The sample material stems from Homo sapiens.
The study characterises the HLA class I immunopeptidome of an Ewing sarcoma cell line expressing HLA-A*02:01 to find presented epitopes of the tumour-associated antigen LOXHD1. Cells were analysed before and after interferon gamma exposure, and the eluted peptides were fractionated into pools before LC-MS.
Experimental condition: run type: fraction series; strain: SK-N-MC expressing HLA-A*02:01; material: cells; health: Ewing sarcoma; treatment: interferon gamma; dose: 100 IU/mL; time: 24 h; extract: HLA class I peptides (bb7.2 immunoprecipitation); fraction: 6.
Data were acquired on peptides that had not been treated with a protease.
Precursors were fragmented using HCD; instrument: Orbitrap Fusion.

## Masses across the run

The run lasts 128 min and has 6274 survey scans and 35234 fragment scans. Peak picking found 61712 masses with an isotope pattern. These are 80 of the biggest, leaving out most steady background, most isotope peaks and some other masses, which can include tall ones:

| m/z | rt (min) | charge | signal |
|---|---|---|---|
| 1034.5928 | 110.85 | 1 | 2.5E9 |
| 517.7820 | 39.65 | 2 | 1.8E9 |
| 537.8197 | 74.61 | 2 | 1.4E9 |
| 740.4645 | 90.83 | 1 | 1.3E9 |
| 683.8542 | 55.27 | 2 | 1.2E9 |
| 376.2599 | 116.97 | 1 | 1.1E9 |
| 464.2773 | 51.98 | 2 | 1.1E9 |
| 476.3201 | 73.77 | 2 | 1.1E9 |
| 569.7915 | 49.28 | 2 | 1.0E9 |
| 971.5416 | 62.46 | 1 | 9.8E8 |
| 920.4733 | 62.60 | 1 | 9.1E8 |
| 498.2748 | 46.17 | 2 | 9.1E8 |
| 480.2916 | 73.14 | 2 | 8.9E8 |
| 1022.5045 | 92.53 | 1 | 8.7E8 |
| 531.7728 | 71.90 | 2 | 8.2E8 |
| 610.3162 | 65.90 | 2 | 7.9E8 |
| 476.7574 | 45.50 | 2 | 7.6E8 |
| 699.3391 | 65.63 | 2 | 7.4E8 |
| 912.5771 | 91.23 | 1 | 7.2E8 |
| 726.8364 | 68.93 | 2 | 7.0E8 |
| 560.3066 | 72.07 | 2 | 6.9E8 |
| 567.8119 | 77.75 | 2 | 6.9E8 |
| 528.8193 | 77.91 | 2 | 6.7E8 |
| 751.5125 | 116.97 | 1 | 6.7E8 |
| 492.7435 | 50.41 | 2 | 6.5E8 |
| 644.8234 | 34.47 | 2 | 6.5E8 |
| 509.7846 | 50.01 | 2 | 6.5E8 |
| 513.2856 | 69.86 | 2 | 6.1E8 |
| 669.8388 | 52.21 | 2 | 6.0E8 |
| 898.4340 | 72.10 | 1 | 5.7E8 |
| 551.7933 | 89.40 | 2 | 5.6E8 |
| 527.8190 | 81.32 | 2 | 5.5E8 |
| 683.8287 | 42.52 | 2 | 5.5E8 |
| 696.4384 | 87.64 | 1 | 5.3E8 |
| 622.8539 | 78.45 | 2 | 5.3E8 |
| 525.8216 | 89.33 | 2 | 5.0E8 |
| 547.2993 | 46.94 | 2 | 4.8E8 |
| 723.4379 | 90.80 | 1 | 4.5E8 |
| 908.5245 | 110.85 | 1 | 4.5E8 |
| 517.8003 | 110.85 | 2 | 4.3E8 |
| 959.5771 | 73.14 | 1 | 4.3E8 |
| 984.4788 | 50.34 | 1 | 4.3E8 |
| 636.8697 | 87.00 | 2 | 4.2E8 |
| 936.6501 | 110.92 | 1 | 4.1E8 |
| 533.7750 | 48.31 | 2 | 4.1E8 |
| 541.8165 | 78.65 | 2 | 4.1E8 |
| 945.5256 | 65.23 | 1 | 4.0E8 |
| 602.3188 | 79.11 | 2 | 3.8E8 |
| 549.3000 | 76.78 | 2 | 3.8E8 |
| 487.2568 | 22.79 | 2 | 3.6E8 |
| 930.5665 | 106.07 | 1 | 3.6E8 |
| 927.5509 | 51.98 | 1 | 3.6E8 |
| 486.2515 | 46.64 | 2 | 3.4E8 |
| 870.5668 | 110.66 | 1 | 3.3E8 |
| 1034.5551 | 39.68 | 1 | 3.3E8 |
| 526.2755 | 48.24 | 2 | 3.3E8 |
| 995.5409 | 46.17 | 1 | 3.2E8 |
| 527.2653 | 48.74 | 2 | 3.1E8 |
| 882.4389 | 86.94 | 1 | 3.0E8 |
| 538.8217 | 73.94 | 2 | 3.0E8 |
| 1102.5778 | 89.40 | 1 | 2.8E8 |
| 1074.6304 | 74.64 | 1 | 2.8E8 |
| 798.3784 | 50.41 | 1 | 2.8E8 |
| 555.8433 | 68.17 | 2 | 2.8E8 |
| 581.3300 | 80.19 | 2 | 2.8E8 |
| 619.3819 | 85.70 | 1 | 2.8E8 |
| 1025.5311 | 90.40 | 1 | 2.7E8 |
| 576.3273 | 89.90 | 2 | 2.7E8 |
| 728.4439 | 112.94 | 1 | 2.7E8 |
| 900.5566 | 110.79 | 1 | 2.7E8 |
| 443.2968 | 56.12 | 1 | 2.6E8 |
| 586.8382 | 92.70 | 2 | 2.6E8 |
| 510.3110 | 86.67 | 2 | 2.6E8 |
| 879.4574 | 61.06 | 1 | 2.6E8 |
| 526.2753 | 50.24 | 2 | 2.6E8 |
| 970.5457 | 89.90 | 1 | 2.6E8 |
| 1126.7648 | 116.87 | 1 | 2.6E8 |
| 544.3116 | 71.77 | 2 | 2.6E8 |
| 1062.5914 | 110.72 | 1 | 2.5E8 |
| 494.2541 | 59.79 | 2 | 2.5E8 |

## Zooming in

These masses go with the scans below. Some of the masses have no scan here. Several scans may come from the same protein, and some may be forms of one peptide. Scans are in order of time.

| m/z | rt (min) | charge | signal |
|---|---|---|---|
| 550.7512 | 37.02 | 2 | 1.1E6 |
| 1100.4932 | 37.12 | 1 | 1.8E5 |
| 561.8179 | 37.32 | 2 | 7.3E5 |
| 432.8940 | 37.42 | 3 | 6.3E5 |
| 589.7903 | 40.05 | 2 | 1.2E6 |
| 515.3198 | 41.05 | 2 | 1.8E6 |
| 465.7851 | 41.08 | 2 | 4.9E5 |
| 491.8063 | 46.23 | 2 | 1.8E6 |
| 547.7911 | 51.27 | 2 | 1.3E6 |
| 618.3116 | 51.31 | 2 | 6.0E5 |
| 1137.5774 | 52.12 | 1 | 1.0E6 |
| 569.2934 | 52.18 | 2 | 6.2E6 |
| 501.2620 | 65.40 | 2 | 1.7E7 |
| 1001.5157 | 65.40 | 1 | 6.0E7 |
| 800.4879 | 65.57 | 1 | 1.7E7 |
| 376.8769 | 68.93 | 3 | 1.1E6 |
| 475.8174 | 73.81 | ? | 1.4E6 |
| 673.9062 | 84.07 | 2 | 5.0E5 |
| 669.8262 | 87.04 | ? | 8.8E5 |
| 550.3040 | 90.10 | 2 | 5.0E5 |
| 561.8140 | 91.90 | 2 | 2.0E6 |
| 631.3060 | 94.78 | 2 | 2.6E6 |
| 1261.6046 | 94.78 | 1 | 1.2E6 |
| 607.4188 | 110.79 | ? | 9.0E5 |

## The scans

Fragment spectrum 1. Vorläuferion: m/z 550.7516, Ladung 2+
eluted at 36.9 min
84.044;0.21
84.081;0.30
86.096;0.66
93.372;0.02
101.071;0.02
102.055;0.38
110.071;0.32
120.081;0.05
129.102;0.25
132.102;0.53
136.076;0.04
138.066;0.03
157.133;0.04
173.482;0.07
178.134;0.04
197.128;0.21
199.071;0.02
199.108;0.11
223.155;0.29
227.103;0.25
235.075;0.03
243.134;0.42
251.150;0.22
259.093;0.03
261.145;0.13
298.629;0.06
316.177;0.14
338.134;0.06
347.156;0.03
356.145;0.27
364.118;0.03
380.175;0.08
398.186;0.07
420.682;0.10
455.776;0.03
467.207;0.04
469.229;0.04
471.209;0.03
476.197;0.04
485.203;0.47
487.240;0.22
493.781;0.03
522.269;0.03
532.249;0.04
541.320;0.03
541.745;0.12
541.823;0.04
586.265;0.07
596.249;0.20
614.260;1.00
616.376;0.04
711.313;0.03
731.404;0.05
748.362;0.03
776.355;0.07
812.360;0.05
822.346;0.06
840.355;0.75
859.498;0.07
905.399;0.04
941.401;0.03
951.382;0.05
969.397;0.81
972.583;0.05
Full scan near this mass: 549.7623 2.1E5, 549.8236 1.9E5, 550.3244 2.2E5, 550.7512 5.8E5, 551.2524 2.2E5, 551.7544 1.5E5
Top hit: HIM[Oxidation]SEPEEI [confident, 99%]
Source protein: Cleavage and polyadenylation specificity factor subunit 3 (CPSF3, Q9UKF6)
Labelled peaks:
| m/z | ion |
|---|---|
| 132.102 | y1+ +I |
| 261.145 | y2+ +E |
| 487.240 | y4+ +PE |
| 251.150 | b2+ +HI |
| 398.186 | b3+ +M[Oxidation] |
| 614.260 | b5+ +SE |
| 711.313 | b6+ +P |
| 840.355 | b7+ +E |
| 420.682 | b7++ |
| 969.397 | b8+ +E |
| 485.203 | b8++ |
| 243.134 | y2-H2O+ |
| 469.229 | y4-H2O+ |
| 380.175 | b3-H2O+ |
| 467.207 | b4-H2O+ |
| 596.249 | b5-H2O+ |
| 298.629 | b5-H2O++ |
| 347.156 | b6-H2O++ |
| 776.355 | b7-CH4SO+ |
| 822.346 | b7-H2O+ |
| 905.399 | b8-CH4SO+ |
| 951.382 | b8-H2O+ |
| 476.197 | b8-H2O++ |
| 223.155 | a2+ |
| 586.265 | a5+ |
| 812.360 | a7+ |
| 941.401 | a8+ |
| 541.745 | precursor-H2O++ |
| 199.108 | EP-CO internal |
| 227.103 | EP internal |
| 235.075 | M[Oxidation]S internal |
| 259.093 | EE internal |
| 338.134 | EPE-H2O internal |
| 356.145 | EPE internal |
| 364.118 | M[Oxidation]SE internal |
| 84.044 | immonium E-H2O |
| 86.096 | immonium L/I |
| 102.055 | immonium E |
| 110.071 | immonium H |
Probable second peptide in the scan: KLKDSLRQL/2 at m/z 550.84, with y5+ 616.376, y6+ 731.404, y7+ 859.498, y8+ 972.583

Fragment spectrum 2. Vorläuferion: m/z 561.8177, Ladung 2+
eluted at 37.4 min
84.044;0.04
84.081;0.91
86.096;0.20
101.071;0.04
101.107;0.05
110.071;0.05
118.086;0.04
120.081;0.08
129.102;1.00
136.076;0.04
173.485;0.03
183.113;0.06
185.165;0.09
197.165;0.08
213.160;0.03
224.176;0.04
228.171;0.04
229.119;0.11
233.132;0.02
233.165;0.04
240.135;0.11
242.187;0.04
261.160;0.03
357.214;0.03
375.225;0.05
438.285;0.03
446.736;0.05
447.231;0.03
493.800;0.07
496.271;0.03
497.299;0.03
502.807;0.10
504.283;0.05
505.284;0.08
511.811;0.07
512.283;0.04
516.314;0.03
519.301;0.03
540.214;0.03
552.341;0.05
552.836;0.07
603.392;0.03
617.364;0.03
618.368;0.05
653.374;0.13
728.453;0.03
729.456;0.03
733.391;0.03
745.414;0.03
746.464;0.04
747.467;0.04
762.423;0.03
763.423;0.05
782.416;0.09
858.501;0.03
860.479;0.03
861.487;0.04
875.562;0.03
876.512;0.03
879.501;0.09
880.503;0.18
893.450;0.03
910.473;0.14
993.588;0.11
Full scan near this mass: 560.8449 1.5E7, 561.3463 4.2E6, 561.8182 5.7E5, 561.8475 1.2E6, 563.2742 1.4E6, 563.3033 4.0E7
Top hit: VLQEHRVEL [confident, 99%]
Source protein: Uncharacterized protein C15orf39 (C15orf39, Q6ZRI6)
Labelled peaks:
| m/z | ion |
|---|---|
| 516.314 | y4+ |
| 653.374 | y5+ +H |
| 782.416 | y6+ +E |
| 910.473 | y7+ +Q |
| 512.283 | y8++ +L |
| 213.160 | b2+ +VL |
| 763.423 | b6+ |
| 496.271 | b8++ +VE |
| 893.450 | y7-NH3+ |
| 446.736 | y7-H2O++ |
| 447.231 | y7-NH3++ |
| 745.414 | b6-H2O+ |
| 185.165 | a2+ |
| 84.044 | immonium E-H2O |
| 86.096 | immonium L/I |
| 101.071 | immonium Q |
| 110.071 | immonium H |

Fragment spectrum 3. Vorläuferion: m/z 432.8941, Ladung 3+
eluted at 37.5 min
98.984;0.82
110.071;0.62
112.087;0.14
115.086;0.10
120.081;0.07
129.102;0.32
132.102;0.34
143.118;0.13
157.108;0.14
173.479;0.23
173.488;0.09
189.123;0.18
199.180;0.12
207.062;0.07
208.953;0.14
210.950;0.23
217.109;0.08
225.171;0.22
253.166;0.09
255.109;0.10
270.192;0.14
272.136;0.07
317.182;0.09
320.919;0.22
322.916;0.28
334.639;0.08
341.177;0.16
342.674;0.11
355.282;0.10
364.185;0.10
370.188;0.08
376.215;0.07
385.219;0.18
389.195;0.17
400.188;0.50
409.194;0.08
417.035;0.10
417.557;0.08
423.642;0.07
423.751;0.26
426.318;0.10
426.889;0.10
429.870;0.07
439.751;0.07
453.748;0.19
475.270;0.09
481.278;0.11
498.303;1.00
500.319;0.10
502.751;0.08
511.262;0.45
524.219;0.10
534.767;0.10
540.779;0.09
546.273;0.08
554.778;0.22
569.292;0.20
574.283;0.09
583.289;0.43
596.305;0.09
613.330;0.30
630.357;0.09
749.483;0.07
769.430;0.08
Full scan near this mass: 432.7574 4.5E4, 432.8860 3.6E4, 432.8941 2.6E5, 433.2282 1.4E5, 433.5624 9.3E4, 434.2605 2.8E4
Top hit: RLLDDRHDSGL [confident, 99%]
Source protein: NF-kappa-B inhibitor alpha (NFKBIA, P25963)
Labelled peaks:
| m/z | ion |
|---|---|
| 132.102 | y1+ +L |
| 189.123 | y2+ +G |
| 342.674 | y6++ |
| 400.188 | y7++ +D |
| 270.192 | b2+ +RL |
| 498.303 | b4+ +LD |
| 613.330 | b5+ +D |
| 769.430 | b6+ +R |
| 385.219 | b6++ |
| 453.748 | b7++ +H |
| 511.262 | b8++ +D |
| 554.778 | b9++ +S |
| 583.289 | b10++ +G |
| 253.166 | b2-NH3+ |
| 481.278 | b4-NH3+ |
| 596.305 | b5-NH3+ |
| 376.215 | b6-H2O++ |
| 502.751 | b8-NH3++ |
| 574.283 | b10-H2O++ |
| 355.282 | a3+ |
| 426.889 | precursor-H2O+++ |
| 272.136 | DR internal |
| 409.194 | DRH internal |
| 524.219 | DDRH internal |
| 110.071 | immonium H |
| 112.087 | immonium R-NH3 |

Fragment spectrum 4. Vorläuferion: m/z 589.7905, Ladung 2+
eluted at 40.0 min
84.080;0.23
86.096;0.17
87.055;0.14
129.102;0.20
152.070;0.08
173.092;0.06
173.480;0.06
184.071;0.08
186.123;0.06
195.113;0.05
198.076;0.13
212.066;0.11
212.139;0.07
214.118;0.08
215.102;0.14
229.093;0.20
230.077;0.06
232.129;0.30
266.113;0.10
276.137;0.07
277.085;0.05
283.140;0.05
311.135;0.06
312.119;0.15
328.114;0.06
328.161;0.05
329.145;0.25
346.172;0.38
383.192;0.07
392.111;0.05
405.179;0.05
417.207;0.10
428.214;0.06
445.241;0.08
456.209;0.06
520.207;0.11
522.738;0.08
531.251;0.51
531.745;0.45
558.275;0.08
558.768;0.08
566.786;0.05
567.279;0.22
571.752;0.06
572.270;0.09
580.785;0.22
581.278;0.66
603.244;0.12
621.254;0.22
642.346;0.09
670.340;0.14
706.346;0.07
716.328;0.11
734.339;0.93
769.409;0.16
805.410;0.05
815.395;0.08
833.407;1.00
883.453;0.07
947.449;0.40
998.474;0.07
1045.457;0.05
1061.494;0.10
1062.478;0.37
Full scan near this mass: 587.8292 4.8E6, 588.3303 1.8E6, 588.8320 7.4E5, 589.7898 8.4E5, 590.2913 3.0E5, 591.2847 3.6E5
Top hit: KM[Oxidation]EDTLVNNV [confident, 99%]
Source protein: Protein PRRC2C (PRRC2C, Q9Y520)
Labelled peaks:
| m/z | ion |
|---|---|
| 232.129 | y2+ +NV |
| 346.172 | y3+ +N |
| 445.241 | y4+ +V |
| 276.137 | b2+ +KM[Oxidation] |
| 405.179 | b3+ +E |
| 520.207 | b4+ +D |
| 621.254 | b5+ +T |
| 734.339 | b6+ +L |
| 833.407 | b7+ +V |
| 417.207 | b7++ |
| 947.449 | b8+ +N |
| 1061.494 | b9+ +N |
| 531.251 | b9++ |
| 214.118 | y2-H2O+ |
| 215.102 | y2-NH3+ |
| 328.161 | y3-H2O+ |
| 329.145 | y3-NH3+ |
| 428.214 | y4-NH3+ |
| 642.346 | y6-NH3+ |
| 212.139 | b2-CH4SO+ |
| 456.209 | b4-CH4SO+ |
| 603.244 | b5-H2O+ |
| 670.340 | b6-CH4SO+ |
| 716.328 | b6-H2O+ |
| 769.409 | b7-CH4SO+ |
| 815.395 | b7-H2O+ |
| 883.453 | b8-CH4SO+ |
| 522.738 | b9-NH3++ |
| 706.346 | a6+ |
| 805.410 | a7+ |
| 580.785 | precursor-H2O++ |
| 581.278 | precursor-NH3++ |
| 229.093 | NN internal |
| 277.085 | M[Oxidation]E internal |
| 392.111 | M[Oxidation]ED internal |
| 84.080 | immonium K-NH3 |
| 86.096 | immonium L/I |
| 87.055 | immonium N |

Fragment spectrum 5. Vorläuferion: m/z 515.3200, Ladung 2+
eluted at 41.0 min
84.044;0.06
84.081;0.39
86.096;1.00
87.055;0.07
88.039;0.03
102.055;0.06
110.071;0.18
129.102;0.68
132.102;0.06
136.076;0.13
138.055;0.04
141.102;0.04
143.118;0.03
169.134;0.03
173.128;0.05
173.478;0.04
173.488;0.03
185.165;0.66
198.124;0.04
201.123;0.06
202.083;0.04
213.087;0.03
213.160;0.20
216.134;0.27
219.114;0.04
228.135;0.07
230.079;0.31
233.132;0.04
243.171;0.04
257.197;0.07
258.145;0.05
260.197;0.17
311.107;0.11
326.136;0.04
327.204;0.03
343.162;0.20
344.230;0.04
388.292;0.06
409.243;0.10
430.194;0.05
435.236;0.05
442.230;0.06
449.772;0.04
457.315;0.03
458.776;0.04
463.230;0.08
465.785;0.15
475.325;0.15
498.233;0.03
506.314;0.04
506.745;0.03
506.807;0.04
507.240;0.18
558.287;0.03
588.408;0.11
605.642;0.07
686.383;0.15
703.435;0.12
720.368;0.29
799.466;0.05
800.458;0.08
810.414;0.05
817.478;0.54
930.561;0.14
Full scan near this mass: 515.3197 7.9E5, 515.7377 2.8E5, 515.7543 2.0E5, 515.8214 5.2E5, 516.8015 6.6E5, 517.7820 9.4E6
Top hit: VLNDISKKL [confident, 99%]
Source protein: Protein PRRC2C (PRRC2C, Q9Y520)
Labelled peaks:
| m/z | ion |
|---|---|
| 132.102 | y1+ +L |
| 260.197 | y2+ +K |
| 388.292 | y3+ +K |
| 475.325 | y4+ +S |
| 588.408 | y5+ +I |
| 703.435 | y6+ +D |
| 817.478 | y7+ +N |
| 409.243 | y7++ |
| 930.561 | y8+ +L |
| 465.785 | y8++ |
| 213.160 | b2+ +VL |
| 327.204 | b3+ +N |
| 442.230 | b4+ +D |
| 449.772 | b8++ |
| 243.171 | y2-NH3+ |
| 457.315 | y4-H2O+ |
| 799.466 | y7-H2O+ |
| 800.458 | y7-NH3+ |
| 185.165 | a2+ |
| 506.314 | precursor-H2O++ |
| 506.807 | precursor-NH3++ |
| 173.128 | IS-CO internal |
| 198.124 | SK-H2O internal |
| 201.123 | IS internal |
| 202.083 | ND-CO internal |
| 216.134 | SK internal |
| 228.135 | LN internal |
| 230.079 | ND internal |
| 257.197 | KK internal |
| 343.162 | LND internal |
| 344.230 | SKK internal |
| 430.194 | NDIS internal |
| 84.081 | immonium K-NH3 |
| 86.096 | immonium L/I |
| 87.055 | immonium N |
| 88.039 | immonium D |

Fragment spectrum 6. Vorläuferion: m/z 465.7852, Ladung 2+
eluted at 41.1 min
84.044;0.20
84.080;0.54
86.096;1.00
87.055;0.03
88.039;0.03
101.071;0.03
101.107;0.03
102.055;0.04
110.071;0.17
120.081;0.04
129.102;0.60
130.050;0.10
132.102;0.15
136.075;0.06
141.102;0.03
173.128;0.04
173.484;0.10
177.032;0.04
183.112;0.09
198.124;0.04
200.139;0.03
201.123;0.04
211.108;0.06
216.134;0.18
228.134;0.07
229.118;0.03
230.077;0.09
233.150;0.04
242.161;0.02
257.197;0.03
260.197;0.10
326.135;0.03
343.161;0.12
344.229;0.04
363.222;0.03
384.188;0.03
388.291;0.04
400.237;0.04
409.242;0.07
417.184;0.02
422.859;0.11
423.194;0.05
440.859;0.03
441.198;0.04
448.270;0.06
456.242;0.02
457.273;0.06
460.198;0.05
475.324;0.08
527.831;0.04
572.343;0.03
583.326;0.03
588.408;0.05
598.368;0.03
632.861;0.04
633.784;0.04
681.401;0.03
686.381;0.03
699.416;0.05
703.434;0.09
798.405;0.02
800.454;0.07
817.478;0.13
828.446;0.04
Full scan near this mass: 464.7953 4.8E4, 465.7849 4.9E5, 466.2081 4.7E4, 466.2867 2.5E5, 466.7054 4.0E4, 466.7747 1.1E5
Compared with scan 5, this peptide measures about 99.07 Da lighter. The peaks in common include that scan's y1+, y2+, y3+, y4+, y5+, y6+, y7+ and y7++. Moved by the same mass, divided by the ion's charge: that scan's b3+ to 228.134 (b2+ here), b4+ to 343.161 (b3+ here), b8++ to 400.237 (b7++ here).
Top hit: LNDISKKL [confident, 98%]
Source protein: Protein PRRC2C (PRRC2C, Q9Y520)
Labelled peaks:
| m/z | ion |
|---|---|
| 132.102 | y1+ +L |
| 260.197 | y2+ +K |
| 388.291 | y3+ +K |
| 475.324 | y4+ +S |
| 588.408 | y5+ +I |
| 703.434 | y6+ +D |
| 817.478 | y7+ +N |
| 409.242 | y7++ |
| 228.134 | b2+ +LN |
| 343.161 | b3+ +D |
| 456.242 | b4+ +I |
| 400.237 | b7++ +SKK |
| 800.454 | y7-NH3+ |
| 211.108 | b2-NH3+ |
| 326.135 | b3-NH3+ |
| 200.139 | a2+ |
| 457.273 | precursor-NH3++ |
| 344.229 | SKK internal |
| 84.080 | immonium K-NH3 |
| 86.096 | immonium L/I |
| 87.055 | immonium N |
| 88.039 | immonium D |
| 101.107 | immonium K |

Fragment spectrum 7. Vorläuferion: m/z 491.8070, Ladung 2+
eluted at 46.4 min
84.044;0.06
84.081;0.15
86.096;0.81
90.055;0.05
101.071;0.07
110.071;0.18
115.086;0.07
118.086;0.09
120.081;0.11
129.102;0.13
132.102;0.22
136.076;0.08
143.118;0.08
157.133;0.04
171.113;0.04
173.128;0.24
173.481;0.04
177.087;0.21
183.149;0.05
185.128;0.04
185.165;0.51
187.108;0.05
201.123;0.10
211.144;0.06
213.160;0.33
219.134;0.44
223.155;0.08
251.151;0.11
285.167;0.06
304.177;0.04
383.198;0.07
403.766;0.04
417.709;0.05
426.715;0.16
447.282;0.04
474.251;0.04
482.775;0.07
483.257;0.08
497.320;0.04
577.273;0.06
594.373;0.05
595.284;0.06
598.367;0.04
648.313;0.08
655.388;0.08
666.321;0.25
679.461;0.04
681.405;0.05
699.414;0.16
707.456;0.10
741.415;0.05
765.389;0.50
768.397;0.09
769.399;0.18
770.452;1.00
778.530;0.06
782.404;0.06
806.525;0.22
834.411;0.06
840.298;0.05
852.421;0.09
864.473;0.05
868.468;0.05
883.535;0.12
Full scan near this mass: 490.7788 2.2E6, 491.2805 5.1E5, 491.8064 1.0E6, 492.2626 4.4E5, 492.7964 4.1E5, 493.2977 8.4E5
Top hit: VLAGRPLVSA [confident, 99%]
Source protein: Adenylyltransferase and sulfurtransferase MOCS3 (MOCS3, O95396)
Labelled peaks:
| m/z | ion |
|---|---|
| 90.055 | y1+ +A |
| 177.087 | y2+ +S |
| 699.414 | y7+ |
| 770.452 | y8+ +A |
| 883.535 | y9+ +L |
| 213.160 | b2+ +VL |
| 497.320 | b5+ +AGR |
| 594.373 | b6+ +P |
| 707.456 | b7+ +L |
| 806.525 | b8+ +V |
| 403.766 | b8++ |
| 447.282 | b9++ +S |
| 681.405 | y7-H2O+ |
| 185.165 | a2+ |
| 679.461 | a7+ |
| 778.530 | a8+ |
| 157.133 | LA-CO internal |
| 183.149 | PL-CO internal |
| 185.128 | LA internal |
| 187.108 | VS internal |
| 211.144 | PL internal |
| 285.167 | AGR internal |
| 86.096 | immonium L/I |

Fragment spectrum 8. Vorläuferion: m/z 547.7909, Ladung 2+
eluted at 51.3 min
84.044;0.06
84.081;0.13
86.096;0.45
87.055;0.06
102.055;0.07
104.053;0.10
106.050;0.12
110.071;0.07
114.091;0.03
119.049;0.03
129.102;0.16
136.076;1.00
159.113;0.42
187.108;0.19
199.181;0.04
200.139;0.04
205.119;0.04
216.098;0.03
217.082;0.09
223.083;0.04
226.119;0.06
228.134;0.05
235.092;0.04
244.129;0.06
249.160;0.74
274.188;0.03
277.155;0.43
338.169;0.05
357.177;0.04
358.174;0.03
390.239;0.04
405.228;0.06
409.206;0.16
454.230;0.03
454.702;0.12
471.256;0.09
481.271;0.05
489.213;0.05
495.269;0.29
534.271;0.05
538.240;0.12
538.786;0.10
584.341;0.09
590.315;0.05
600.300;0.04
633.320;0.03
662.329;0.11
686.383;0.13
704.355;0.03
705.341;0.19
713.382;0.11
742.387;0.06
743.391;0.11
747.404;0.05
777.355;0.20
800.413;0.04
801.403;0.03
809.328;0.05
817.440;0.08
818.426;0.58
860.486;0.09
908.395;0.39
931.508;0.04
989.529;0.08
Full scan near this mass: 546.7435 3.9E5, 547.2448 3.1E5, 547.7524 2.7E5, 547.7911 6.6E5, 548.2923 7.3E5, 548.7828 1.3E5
Top hit: YLIDKNLES [confident, 99%]
Source protein: Nck-associated protein 1 (NCKAP1, Q9Y2A7)
Labelled peaks:
| m/z | ion |
|---|---|
| 106.050 | y1+ +S |
| 235.092 | y2+ +E |
| 590.315 | y5+ +KNL |
| 705.341 | y6+ +D |
| 818.426 | y7+ +I |
| 931.508 | y8+ +L |
| 277.155 | b2+ +YL |
| 390.239 | b3+ +I |
| 747.404 | b6+ +DKN |
| 860.486 | b7+ +L |
| 989.529 | b8+ +E |
| 495.269 | b8++ |
| 217.082 | y2-H2O+ |
| 800.413 | y7-H2O+ |
| 801.403 | y7-NH3+ |
| 249.160 | a2+ |
| 538.786 | precursor-H2O++ |
| 200.139 | NL-CO internal |
| 228.134 | NL internal |
| 244.129 | DK internal |
| 357.177 | NLE internal |
| 358.174 | DKN internal |
| 471.256 | IDKN internal |
| 84.044 | immonium E-H2O |
| 84.081 | immonium K-NH3 |
| 86.096 | immonium L/I |
| 87.055 | immonium N |
| 102.055 | immonium E |
| 136.076 | immonium Y |
Probable second peptide in the scan: SVMDQEMRV/2 at m/z 547.75, with b2+ 187.108, y2+ 274.188, y3+ 405.228, y4+ 534.271, y5+ 662.329, y6+ 777.355, y7+ 908.395

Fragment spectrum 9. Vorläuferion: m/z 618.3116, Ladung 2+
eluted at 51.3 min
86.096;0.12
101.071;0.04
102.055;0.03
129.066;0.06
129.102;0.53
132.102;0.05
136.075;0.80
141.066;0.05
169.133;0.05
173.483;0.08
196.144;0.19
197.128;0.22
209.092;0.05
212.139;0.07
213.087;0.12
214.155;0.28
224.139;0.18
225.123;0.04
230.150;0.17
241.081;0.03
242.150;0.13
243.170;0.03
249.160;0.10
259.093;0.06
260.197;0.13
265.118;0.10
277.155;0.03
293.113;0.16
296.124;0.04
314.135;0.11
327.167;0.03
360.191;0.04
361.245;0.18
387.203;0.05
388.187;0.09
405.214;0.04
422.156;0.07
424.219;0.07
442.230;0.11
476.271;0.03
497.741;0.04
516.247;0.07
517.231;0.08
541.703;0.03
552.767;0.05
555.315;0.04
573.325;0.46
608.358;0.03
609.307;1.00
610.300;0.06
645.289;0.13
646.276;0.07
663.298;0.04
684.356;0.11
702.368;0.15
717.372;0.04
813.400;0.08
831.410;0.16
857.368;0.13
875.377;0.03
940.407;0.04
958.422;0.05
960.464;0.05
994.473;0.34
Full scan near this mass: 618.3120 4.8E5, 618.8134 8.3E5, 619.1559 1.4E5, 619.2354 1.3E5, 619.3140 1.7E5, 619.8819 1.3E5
Top hit: QLYEEPDTKL [confident, 99%]
Source protein: A-kinase anchor protein 8 (AKAP8, O43823)
Labelled peaks:
| m/z | ion |
|---|---|
| 132.102 | y1+ +L |
| 260.197 | y2+ +K |
| 361.245 | y3+ +T |
| 476.271 | y4+ +D |
| 573.325 | y5+ +P |
| 702.368 | y6+ +E |
| 831.410 | y7+ +E |
| 994.473 | y8+ +Y |
| 497.741 | y8++ |
| 242.150 | b2+ +QL |
| 405.214 | b3+ +Y |
| 663.298 | b5+ +EE |
| 875.377 | b7+ +PD |
| 552.767 | b9++ +TK |
| 243.170 | y2-NH3+ |
| 555.315 | y5-H2O+ |
| 684.356 | y6-H2O+ |
| 813.400 | y7-H2O+ |
| 224.139 | b2-H2O+ |
| 225.123 | b2-NH3+ |
| 387.203 | b3-H2O+ |
| 388.187 | b3-NH3+ |
| 516.247 | b4-H2O+ |
| 517.231 | b4-NH3+ |
| 645.289 | b5-H2O+ |
| 646.276 | b5-NH3+ |
| 857.368 | b7-H2O+ |
| 958.422 | b8-H2O+ |
| 101.071 | a1+ |
| 214.155 | a2+ |
| 609.307 | precursor-H2O++ |
| 212.139 | TK-H2O internal |
| 213.087 | PD internal |
| 230.150 | TK internal |
| 241.081 | EE-H2O internal |
| 249.160 | LY-CO internal |
| 259.093 | EE internal |
| 265.118 | YE-CO internal |
| 277.155 | LY internal |
| 293.113 | YE internal |
| 296.124 | PDT-H2O internal |
| 314.135 | PDT internal |
| 422.156 | YEE internal |
| 442.230 | PDTK internal |
| 86.096 | immonium L/I |
| 102.055 | immonium E |
| 136.075 | immonium Y |

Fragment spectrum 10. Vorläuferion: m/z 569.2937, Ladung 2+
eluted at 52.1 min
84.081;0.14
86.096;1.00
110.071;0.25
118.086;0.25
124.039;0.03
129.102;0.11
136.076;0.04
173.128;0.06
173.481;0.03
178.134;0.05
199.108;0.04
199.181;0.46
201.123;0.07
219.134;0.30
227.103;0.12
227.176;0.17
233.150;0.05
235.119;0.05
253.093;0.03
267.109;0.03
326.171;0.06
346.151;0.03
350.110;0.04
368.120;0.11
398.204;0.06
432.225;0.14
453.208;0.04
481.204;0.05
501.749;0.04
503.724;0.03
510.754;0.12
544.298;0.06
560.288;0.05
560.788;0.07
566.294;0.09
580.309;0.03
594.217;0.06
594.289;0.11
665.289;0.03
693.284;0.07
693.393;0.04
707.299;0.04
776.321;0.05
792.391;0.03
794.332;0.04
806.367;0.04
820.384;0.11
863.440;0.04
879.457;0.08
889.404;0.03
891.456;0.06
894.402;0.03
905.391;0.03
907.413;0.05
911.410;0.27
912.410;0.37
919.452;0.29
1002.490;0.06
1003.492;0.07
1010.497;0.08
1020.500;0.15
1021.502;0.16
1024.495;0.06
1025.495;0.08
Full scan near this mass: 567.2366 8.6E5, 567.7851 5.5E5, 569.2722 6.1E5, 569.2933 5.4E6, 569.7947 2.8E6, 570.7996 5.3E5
Top hit: IIDDHPEVTV [confident, 99%]
Source protein: Protein PRRC2C (PRRC2C, Q9Y520)
Labelled peaks:
| m/z | ion |
|---|---|
| 118.086 | y1+ +V |
| 219.134 | y2+ +T |
| 544.298 | y5+ +PEV |
| 911.410 | y8+ +DDH |
| 1024.495 | y9+ +I |
| 227.176 | b2+ +II |
| 594.289 | b5+ +DDH |
| 820.384 | b7+ +PE |
| 919.452 | b8+ +V |
| 1020.500 | b9+ +T |
| 510.754 | b9++ |
| 201.123 | y2-H2O+ |
| 1002.490 | b9-H2O+ |
| 501.749 | b9-H2O++ |
| 199.181 | a2+ |
| 566.294 | a5+ |
| 792.391 | a7+ |
| 891.456 | a8+ |
| 560.288 | precursor-H2O++ |
| 199.108 | PE-CO internal |
| 227.103 | PE internal |
| 235.119 | HP internal |
| 253.093 | DH internal |
| 326.171 | PEV internal |
| 368.120 | DDH internal |
| 481.204 | IDDH internal |
| 86.096 | immonium L/I |
| 110.071 | immonium H |
| 560.788 | precursor-H2O++ 13C |
| 1003.492 | b9-H2O+ 13C |
| 1021.502 | b9+ 13C |

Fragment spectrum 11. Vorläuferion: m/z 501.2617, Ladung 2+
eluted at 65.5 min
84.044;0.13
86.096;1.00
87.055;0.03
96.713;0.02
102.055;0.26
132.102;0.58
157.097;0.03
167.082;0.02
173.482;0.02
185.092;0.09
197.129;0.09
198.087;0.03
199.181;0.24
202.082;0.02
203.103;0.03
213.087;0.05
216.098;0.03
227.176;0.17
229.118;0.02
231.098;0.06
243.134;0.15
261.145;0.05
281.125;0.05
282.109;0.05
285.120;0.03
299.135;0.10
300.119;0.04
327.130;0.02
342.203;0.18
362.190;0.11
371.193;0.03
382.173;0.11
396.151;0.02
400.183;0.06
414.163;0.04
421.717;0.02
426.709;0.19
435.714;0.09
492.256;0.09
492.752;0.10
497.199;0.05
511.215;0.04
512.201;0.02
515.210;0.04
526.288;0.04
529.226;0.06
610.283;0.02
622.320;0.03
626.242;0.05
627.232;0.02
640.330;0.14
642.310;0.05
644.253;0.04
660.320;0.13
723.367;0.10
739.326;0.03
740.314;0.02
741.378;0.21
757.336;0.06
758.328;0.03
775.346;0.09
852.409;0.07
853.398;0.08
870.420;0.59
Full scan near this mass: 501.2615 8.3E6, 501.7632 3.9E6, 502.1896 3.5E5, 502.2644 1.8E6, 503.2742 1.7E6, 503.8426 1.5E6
Top hit: ILDPSNTEI [confident, 99%]
Source protein: Rab GTPase-activating protein 1-like (RABGAP1L, Q5R372)
Labelled peaks:
| m/z | ion |
|---|---|
| 132.102 | y1+ +I |
| 261.145 | y2+ +E |
| 362.190 | y3+ +T |
| 660.320 | y6+ +PSN |
| 775.346 | y7+ +D |
| 227.176 | b2+ +IL |
| 342.203 | b3+ +D |
| 526.288 | b5+ +PS |
| 640.330 | b6+ +N |
| 741.378 | b7+ +T |
| 870.420 | b8+ +E |
| 243.134 | y2-H2O+ |
| 642.310 | y6-H2O+ |
| 757.336 | y7-H2O+ |
| 622.320 | b6-H2O+ |
| 723.367 | b7-H2O+ |
| 852.409 | b8-H2O+ |
| 853.398 | b8-NH3+ |
| 199.181 | a2+ |
| 492.256 | precursor-H2O++ |
| 492.752 | precursor-NH3++ |
| 157.097 | PS-CO internal |
| 167.082 | PS-H2O internal |
| 185.092 | PS internal |
| 198.087 | NT-H2O internal |
| 202.082 | SN internal |
| 203.103 | TE-CO internal |
| 213.087 | DP internal |
| 216.098 | NT internal |
| 229.118 | LD internal |
| 231.098 | TE internal |
| 281.125 | PSN-H2O internal |
| 282.109 | DPS-H2O internal |
| 299.135 | PSN internal |
| 300.119 | DPS internal |
| 400.183 | PSNT internal |
| 414.163 | DPSN internal |
| 529.226 | PSNTE internal |
| 84.044 | immonium E-H2O |
| 86.096 | immonium L/I |
| 87.055 | immonium N |
| 102.055 | immonium E |

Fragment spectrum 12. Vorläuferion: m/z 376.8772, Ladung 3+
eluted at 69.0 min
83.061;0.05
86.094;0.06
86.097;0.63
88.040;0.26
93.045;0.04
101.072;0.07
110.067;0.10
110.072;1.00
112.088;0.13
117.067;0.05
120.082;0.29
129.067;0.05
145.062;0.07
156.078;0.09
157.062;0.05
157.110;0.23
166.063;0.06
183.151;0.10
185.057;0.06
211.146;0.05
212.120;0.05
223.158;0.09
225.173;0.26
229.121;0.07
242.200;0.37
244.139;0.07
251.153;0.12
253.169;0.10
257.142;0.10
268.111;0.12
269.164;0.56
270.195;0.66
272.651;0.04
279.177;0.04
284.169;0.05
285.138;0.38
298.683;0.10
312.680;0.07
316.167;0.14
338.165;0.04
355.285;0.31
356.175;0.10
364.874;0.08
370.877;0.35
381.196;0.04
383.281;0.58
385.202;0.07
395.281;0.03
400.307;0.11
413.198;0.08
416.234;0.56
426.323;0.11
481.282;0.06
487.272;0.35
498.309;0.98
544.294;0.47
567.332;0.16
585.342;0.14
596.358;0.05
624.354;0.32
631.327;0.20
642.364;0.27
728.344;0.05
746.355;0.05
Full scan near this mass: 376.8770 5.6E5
Top hit: RLLDSGAFHL [confident, 99%]
Source protein: Adenylyltransferase and sulfurtransferase MOCS3 (MOCS3, O95396)
Labelled peaks:
| m/z | ion |
|---|---|
| 269.164 | y2+ +HL |
| 416.234 | y3+ +F |
| 487.272 | y4+ +A |
| 244.139 | y4++ |
| 544.294 | y5+ +G |
| 272.651 | y5++ |
| 631.327 | y6+ +S |
| 316.167 | y6++ |
| 746.355 | y7+ +D |
| 270.195 | b2+ +RL |
| 383.281 | b3+ +L |
| 498.309 | b4+ +D |
| 585.342 | b5+ +S |
| 642.364 | b6+ +G |
| 251.153 | y2-H2O+ |
| 728.344 | y7-H2O+ |
| 253.169 | b2-NH3+ |
| 481.282 | b4-NH3+ |
| 567.332 | b5-H2O+ |
| 284.169 | b5-H2O++ |
| 624.354 | b6-H2O+ |
| 312.680 | b6-H2O++ |
| 242.200 | a2+ |
| 355.285 | a3+ |
| 370.877 | precursor-H2O+++ |
| 101.072 | GA-CO internal |
| 117.067 | SG-CO internal |
| 129.067 | GA internal |
| 145.062 | SG internal |
| 229.121 | LD internal |
| 257.142 | FH-CO internal |
| 285.138 | FH internal |
| 356.175 | AFH internal |
| 413.198 | GAFH internal |
| 86.097 | immonium L/I |
| 88.040 | immonium D |
| 110.072 | immonium H |
| 112.088 | immonium R-NH3 |
| 120.082 | immonium F |

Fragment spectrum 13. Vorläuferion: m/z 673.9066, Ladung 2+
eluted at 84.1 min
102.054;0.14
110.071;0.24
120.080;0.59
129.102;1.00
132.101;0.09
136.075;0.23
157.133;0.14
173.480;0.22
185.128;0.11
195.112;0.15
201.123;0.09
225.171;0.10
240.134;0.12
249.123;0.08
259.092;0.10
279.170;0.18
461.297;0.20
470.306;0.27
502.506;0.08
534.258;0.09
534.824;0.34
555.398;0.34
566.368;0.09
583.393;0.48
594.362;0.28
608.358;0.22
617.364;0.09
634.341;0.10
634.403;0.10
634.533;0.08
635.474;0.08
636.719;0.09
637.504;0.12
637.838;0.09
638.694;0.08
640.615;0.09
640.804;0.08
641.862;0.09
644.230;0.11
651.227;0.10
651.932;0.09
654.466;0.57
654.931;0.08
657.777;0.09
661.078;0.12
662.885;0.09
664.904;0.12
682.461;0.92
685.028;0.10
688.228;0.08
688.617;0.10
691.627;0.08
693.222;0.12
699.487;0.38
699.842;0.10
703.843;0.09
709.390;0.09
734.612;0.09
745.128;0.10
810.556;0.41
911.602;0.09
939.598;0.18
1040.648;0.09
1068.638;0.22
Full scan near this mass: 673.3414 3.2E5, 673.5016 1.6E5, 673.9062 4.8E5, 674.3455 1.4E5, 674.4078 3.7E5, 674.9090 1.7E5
Top hit: RLLSLVKEEFL [confident, 99%]
Source protein: Uncharacterized protein C3orf38 (C3orf38, Q5JPI3)
Labelled peaks:
| m/z | ion |
|---|---|
| 132.101 | y1+ +L |
| 279.170 | y2+ +F |
| 470.306 | b4+ |
| 583.393 | b5+ +L |
| 682.461 | b6+ +V |
| 810.556 | b7+ +K |
| 939.598 | b8+ +E |
| 1068.638 | b9+ +E |
| 534.824 | b9++ |
| 608.358 | b10++ +F |
| 566.368 | b5-NH3+ |
| 461.297 | b8-H2O++ |
| 555.398 | a5+ |
| 654.466 | a6+ |
| 911.602 | a8+ |
| 1040.648 | a9+ |
| 664.904 | precursor-H2O++ |
| 534.258 | KEEF internal |
| 102.054 | immonium E |
| 120.080 | immonium F |

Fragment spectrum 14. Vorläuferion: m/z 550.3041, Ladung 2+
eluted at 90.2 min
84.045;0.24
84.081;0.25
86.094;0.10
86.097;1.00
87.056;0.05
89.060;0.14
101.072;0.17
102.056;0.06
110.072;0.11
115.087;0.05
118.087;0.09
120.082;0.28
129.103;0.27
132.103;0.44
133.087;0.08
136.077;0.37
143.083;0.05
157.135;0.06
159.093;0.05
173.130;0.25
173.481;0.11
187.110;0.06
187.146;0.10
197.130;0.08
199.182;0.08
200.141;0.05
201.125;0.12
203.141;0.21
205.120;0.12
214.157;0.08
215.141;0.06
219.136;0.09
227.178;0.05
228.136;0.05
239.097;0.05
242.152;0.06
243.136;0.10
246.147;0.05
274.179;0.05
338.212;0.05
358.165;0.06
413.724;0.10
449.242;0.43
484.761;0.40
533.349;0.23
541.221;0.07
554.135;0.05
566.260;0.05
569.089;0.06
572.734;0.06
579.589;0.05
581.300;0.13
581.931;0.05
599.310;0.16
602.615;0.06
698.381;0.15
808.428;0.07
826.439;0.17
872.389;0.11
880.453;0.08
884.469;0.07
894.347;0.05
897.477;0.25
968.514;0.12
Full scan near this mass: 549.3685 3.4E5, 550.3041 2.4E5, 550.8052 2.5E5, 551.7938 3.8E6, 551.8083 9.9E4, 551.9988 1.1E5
Top hit: QLLEDVQAAL [confident, 99%]
Source protein: Cysteine--tRNA ligase, cytoplasmic (CARS1, P49589)
Labelled peaks:
| m/z | ion |
|---|---|
| 132.103 | y1+ +L |
| 203.141 | y2+ +A |
| 274.179 | y3+ +A |
| 242.152 | b2+ +QL |
| 599.310 | b5+ +LED |
| 698.381 | b6+ +V |
| 826.439 | b7+ +Q |
| 897.477 | b8+ +A |
| 968.514 | b9+ +A |
| 338.212 | b3-NH3+ |
| 581.300 | b5-H2O+ |
| 808.428 | b7-H2O+ |
| 880.453 | b8-NH3+ |
| 101.072 | a1+ |
| 214.157 | a2+ |
| 358.165 | LED internal |
| 84.045 | immonium E-H2O |
| 86.097 | immonium L/I |
| 102.056 | immonium E |

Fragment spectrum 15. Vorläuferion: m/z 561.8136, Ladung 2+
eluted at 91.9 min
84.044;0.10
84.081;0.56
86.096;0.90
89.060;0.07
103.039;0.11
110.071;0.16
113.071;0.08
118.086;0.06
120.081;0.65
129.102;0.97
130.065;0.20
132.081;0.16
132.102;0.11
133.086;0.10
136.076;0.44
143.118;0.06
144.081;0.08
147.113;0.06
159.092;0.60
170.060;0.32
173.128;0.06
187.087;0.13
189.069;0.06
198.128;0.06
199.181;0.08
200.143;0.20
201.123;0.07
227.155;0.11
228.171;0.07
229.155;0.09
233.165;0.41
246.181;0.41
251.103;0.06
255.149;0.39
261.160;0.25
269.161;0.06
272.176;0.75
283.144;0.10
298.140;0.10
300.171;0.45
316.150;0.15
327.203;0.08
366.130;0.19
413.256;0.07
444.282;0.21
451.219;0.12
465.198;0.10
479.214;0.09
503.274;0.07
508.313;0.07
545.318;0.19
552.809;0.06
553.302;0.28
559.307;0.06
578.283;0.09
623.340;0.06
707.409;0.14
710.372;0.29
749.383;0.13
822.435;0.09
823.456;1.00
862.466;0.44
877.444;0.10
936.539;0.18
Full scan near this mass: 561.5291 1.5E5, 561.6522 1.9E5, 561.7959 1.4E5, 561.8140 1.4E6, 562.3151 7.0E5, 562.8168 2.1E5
Top hit: WLLSDYVKV [confident, 99%]
Source protein: Cleavage and polyadenylation specificity factor subunit 3 (CPSF3, Q9UKF6)
Labelled peaks:
| m/z | ion |
|---|---|
| 118.086 | y1+ +V |
| 246.181 | y2+ +K |
| 508.313 | y4+ +YV |
| 623.340 | y5+ +D |
| 710.372 | y6+ +S |
| 823.456 | y7+ +L |
| 936.539 | y8+ +L |
| 300.171 | b2+ +WL |
| 413.256 | b3+ +L |
| 877.444 | b7+ |
| 503.274 | b8++ +K |
| 228.171 | y2-H2O+ |
| 229.155 | y2-NH3+ |
| 272.176 | a2+ |
| 552.809 | precursor-H2O++ |
| 553.302 | precursor-NH3++ |
| 173.128 | LS-CO internal |
| 201.123 | LS internal |
| 298.140 | LSD-H2O internal |
| 316.150 | LSD internal |
| 366.130 | SDY internal |
| 465.198 | SDYV internal |
| 479.214 | LSDY internal |
| 84.081 | immonium K-NH3 |
| 86.096 | immonium L/I |
| 136.076 | immonium Y |
| 159.092 | immonium W |

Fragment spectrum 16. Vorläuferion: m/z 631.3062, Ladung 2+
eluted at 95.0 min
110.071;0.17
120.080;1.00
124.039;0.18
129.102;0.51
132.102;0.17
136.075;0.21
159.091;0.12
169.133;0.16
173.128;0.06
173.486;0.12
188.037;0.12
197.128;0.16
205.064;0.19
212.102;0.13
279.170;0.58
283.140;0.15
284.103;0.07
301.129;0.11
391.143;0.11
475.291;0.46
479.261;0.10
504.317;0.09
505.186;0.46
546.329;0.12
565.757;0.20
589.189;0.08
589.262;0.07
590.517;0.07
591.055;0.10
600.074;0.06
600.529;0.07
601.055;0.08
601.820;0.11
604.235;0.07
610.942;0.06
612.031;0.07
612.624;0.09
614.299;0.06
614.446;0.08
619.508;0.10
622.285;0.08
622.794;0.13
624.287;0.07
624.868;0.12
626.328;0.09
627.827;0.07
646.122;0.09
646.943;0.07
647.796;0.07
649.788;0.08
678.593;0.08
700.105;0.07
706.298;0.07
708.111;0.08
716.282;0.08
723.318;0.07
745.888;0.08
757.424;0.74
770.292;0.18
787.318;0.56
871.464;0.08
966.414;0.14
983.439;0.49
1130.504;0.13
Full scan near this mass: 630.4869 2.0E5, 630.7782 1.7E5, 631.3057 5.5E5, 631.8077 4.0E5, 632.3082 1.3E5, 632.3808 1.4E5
Top hit: GM[Oxidation]WNPNAPVFL [confident, 99%]
Source protein: Rab GTPase-activating protein 1-like (RABGAP1L, Q5R372)
Labelled peaks:
| m/z | ion |
|---|---|
| 132.102 | y1+ +L |
| 279.170 | y2+ +F |
| 475.291 | y4+ +PV |
| 546.329 | y5+ +A |
| 757.424 | y7+ +PN |
| 871.464 | y8+ +N |
| 205.064 | b2+ +GM[Oxidation] |
| 391.143 | b3+ +W |
| 505.186 | b4+ +N |
| 716.282 | b6+ +PN |
| 787.318 | b7+ +A |
| 983.439 | b9+ +PV |
| 1130.504 | b10+ +F |
| 723.318 | b7-CH4SO+ |
| 770.292 | b7-NH3+ |
| 966.414 | b9-NH3+ |
| 622.794 | precursor-NH3++ |
| 169.133 | PV-CO internal |
| 197.128 | PV internal |
| 212.102 | NP internal |
| 283.140 | PNA internal |
| 301.129 | WN internal |
| 479.261 | PNAPV internal |
| 626.328 | PNAPVF internal |
| 120.080 | immonium F |
| 159.091 | immonium W |

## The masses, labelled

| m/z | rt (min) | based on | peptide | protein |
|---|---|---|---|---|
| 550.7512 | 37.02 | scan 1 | HIM[Oxidation]SEPEEI | CPSF3 |
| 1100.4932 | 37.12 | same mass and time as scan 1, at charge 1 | HIM[Oxidation]SEPEEI | CPSF3 |
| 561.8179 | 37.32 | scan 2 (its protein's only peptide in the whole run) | VLQEHRVEL | C15orf39 (rests on one peptide) |
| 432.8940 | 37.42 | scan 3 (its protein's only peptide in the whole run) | RLLDDRHDSGL | NFKBIA (rests on one peptide) |
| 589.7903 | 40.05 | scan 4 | KM[Oxidation]EDTLVNNV | PRRC2C |
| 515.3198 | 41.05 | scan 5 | VLNDISKKL | PRRC2C |
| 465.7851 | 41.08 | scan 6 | LNDISKKL | PRRC2C |
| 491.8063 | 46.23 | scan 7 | VLAGRPLVSA | MOCS3 |
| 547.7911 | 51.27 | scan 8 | YLIDKNLES | NCKAP1 |
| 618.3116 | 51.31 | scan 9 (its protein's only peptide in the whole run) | QLYEEPDTKL | AKAP8 (rests on one peptide) |
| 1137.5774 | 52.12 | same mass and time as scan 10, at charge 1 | IIDDHPEVTV | PRRC2C |
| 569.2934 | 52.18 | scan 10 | IIDDHPEVTV | PRRC2C |
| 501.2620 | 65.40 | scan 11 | ILDPSNTEI | RABGAP1L |
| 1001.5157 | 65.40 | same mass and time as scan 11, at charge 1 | ILDPSNTEI | RABGAP1L |
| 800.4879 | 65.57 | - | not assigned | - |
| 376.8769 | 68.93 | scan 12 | RLLDSGAFHL | MOCS3 |
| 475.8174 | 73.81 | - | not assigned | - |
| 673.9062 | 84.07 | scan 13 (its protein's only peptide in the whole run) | RLLSLVKEEFL | C3orf38 (rests on one peptide) |
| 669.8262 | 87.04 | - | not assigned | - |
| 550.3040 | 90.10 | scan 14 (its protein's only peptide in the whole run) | QLLEDVQAAL | CARS1 (rests on one peptide) |
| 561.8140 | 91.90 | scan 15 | WLLSDYVKV | CPSF3 |
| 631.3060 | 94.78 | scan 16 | GM[Oxidation]WNPNAPVFL | RABGAP1L |
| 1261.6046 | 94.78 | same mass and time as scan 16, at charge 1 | GM[Oxidation]WNPNAPVFL | RABGAP1L |
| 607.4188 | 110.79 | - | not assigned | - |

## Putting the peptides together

- Scans 1 and 15: 2 peptides of Cleavage and polyadenylation specificity factor subunit 3 (CPSF3, Q9UKF6). These scans cover residues 105-113 and 366-374 of its 684 residues.
- Scans 4, 5, 6 and 10: 4 peptides of Protein PRRC2C (PRRC2C, Q9Y520). These scans cover residues 1659-1668, 2001-2009 and 2207-2216 of its 2896 residues.
- Scans 7 and 12: 2 peptides of Adenylyltransferase and sulfurtransferase MOCS3 (MOCS3, O95396). These scans cover residues 194-203 and 343-352 of its 460 residues.
- Scans 11 and 16: 2 peptides of Rab GTPase-activating protein 1-like (RABGAP1L, Q5R372). These scans cover residues 104-112 and 367-377 of its 815 residues.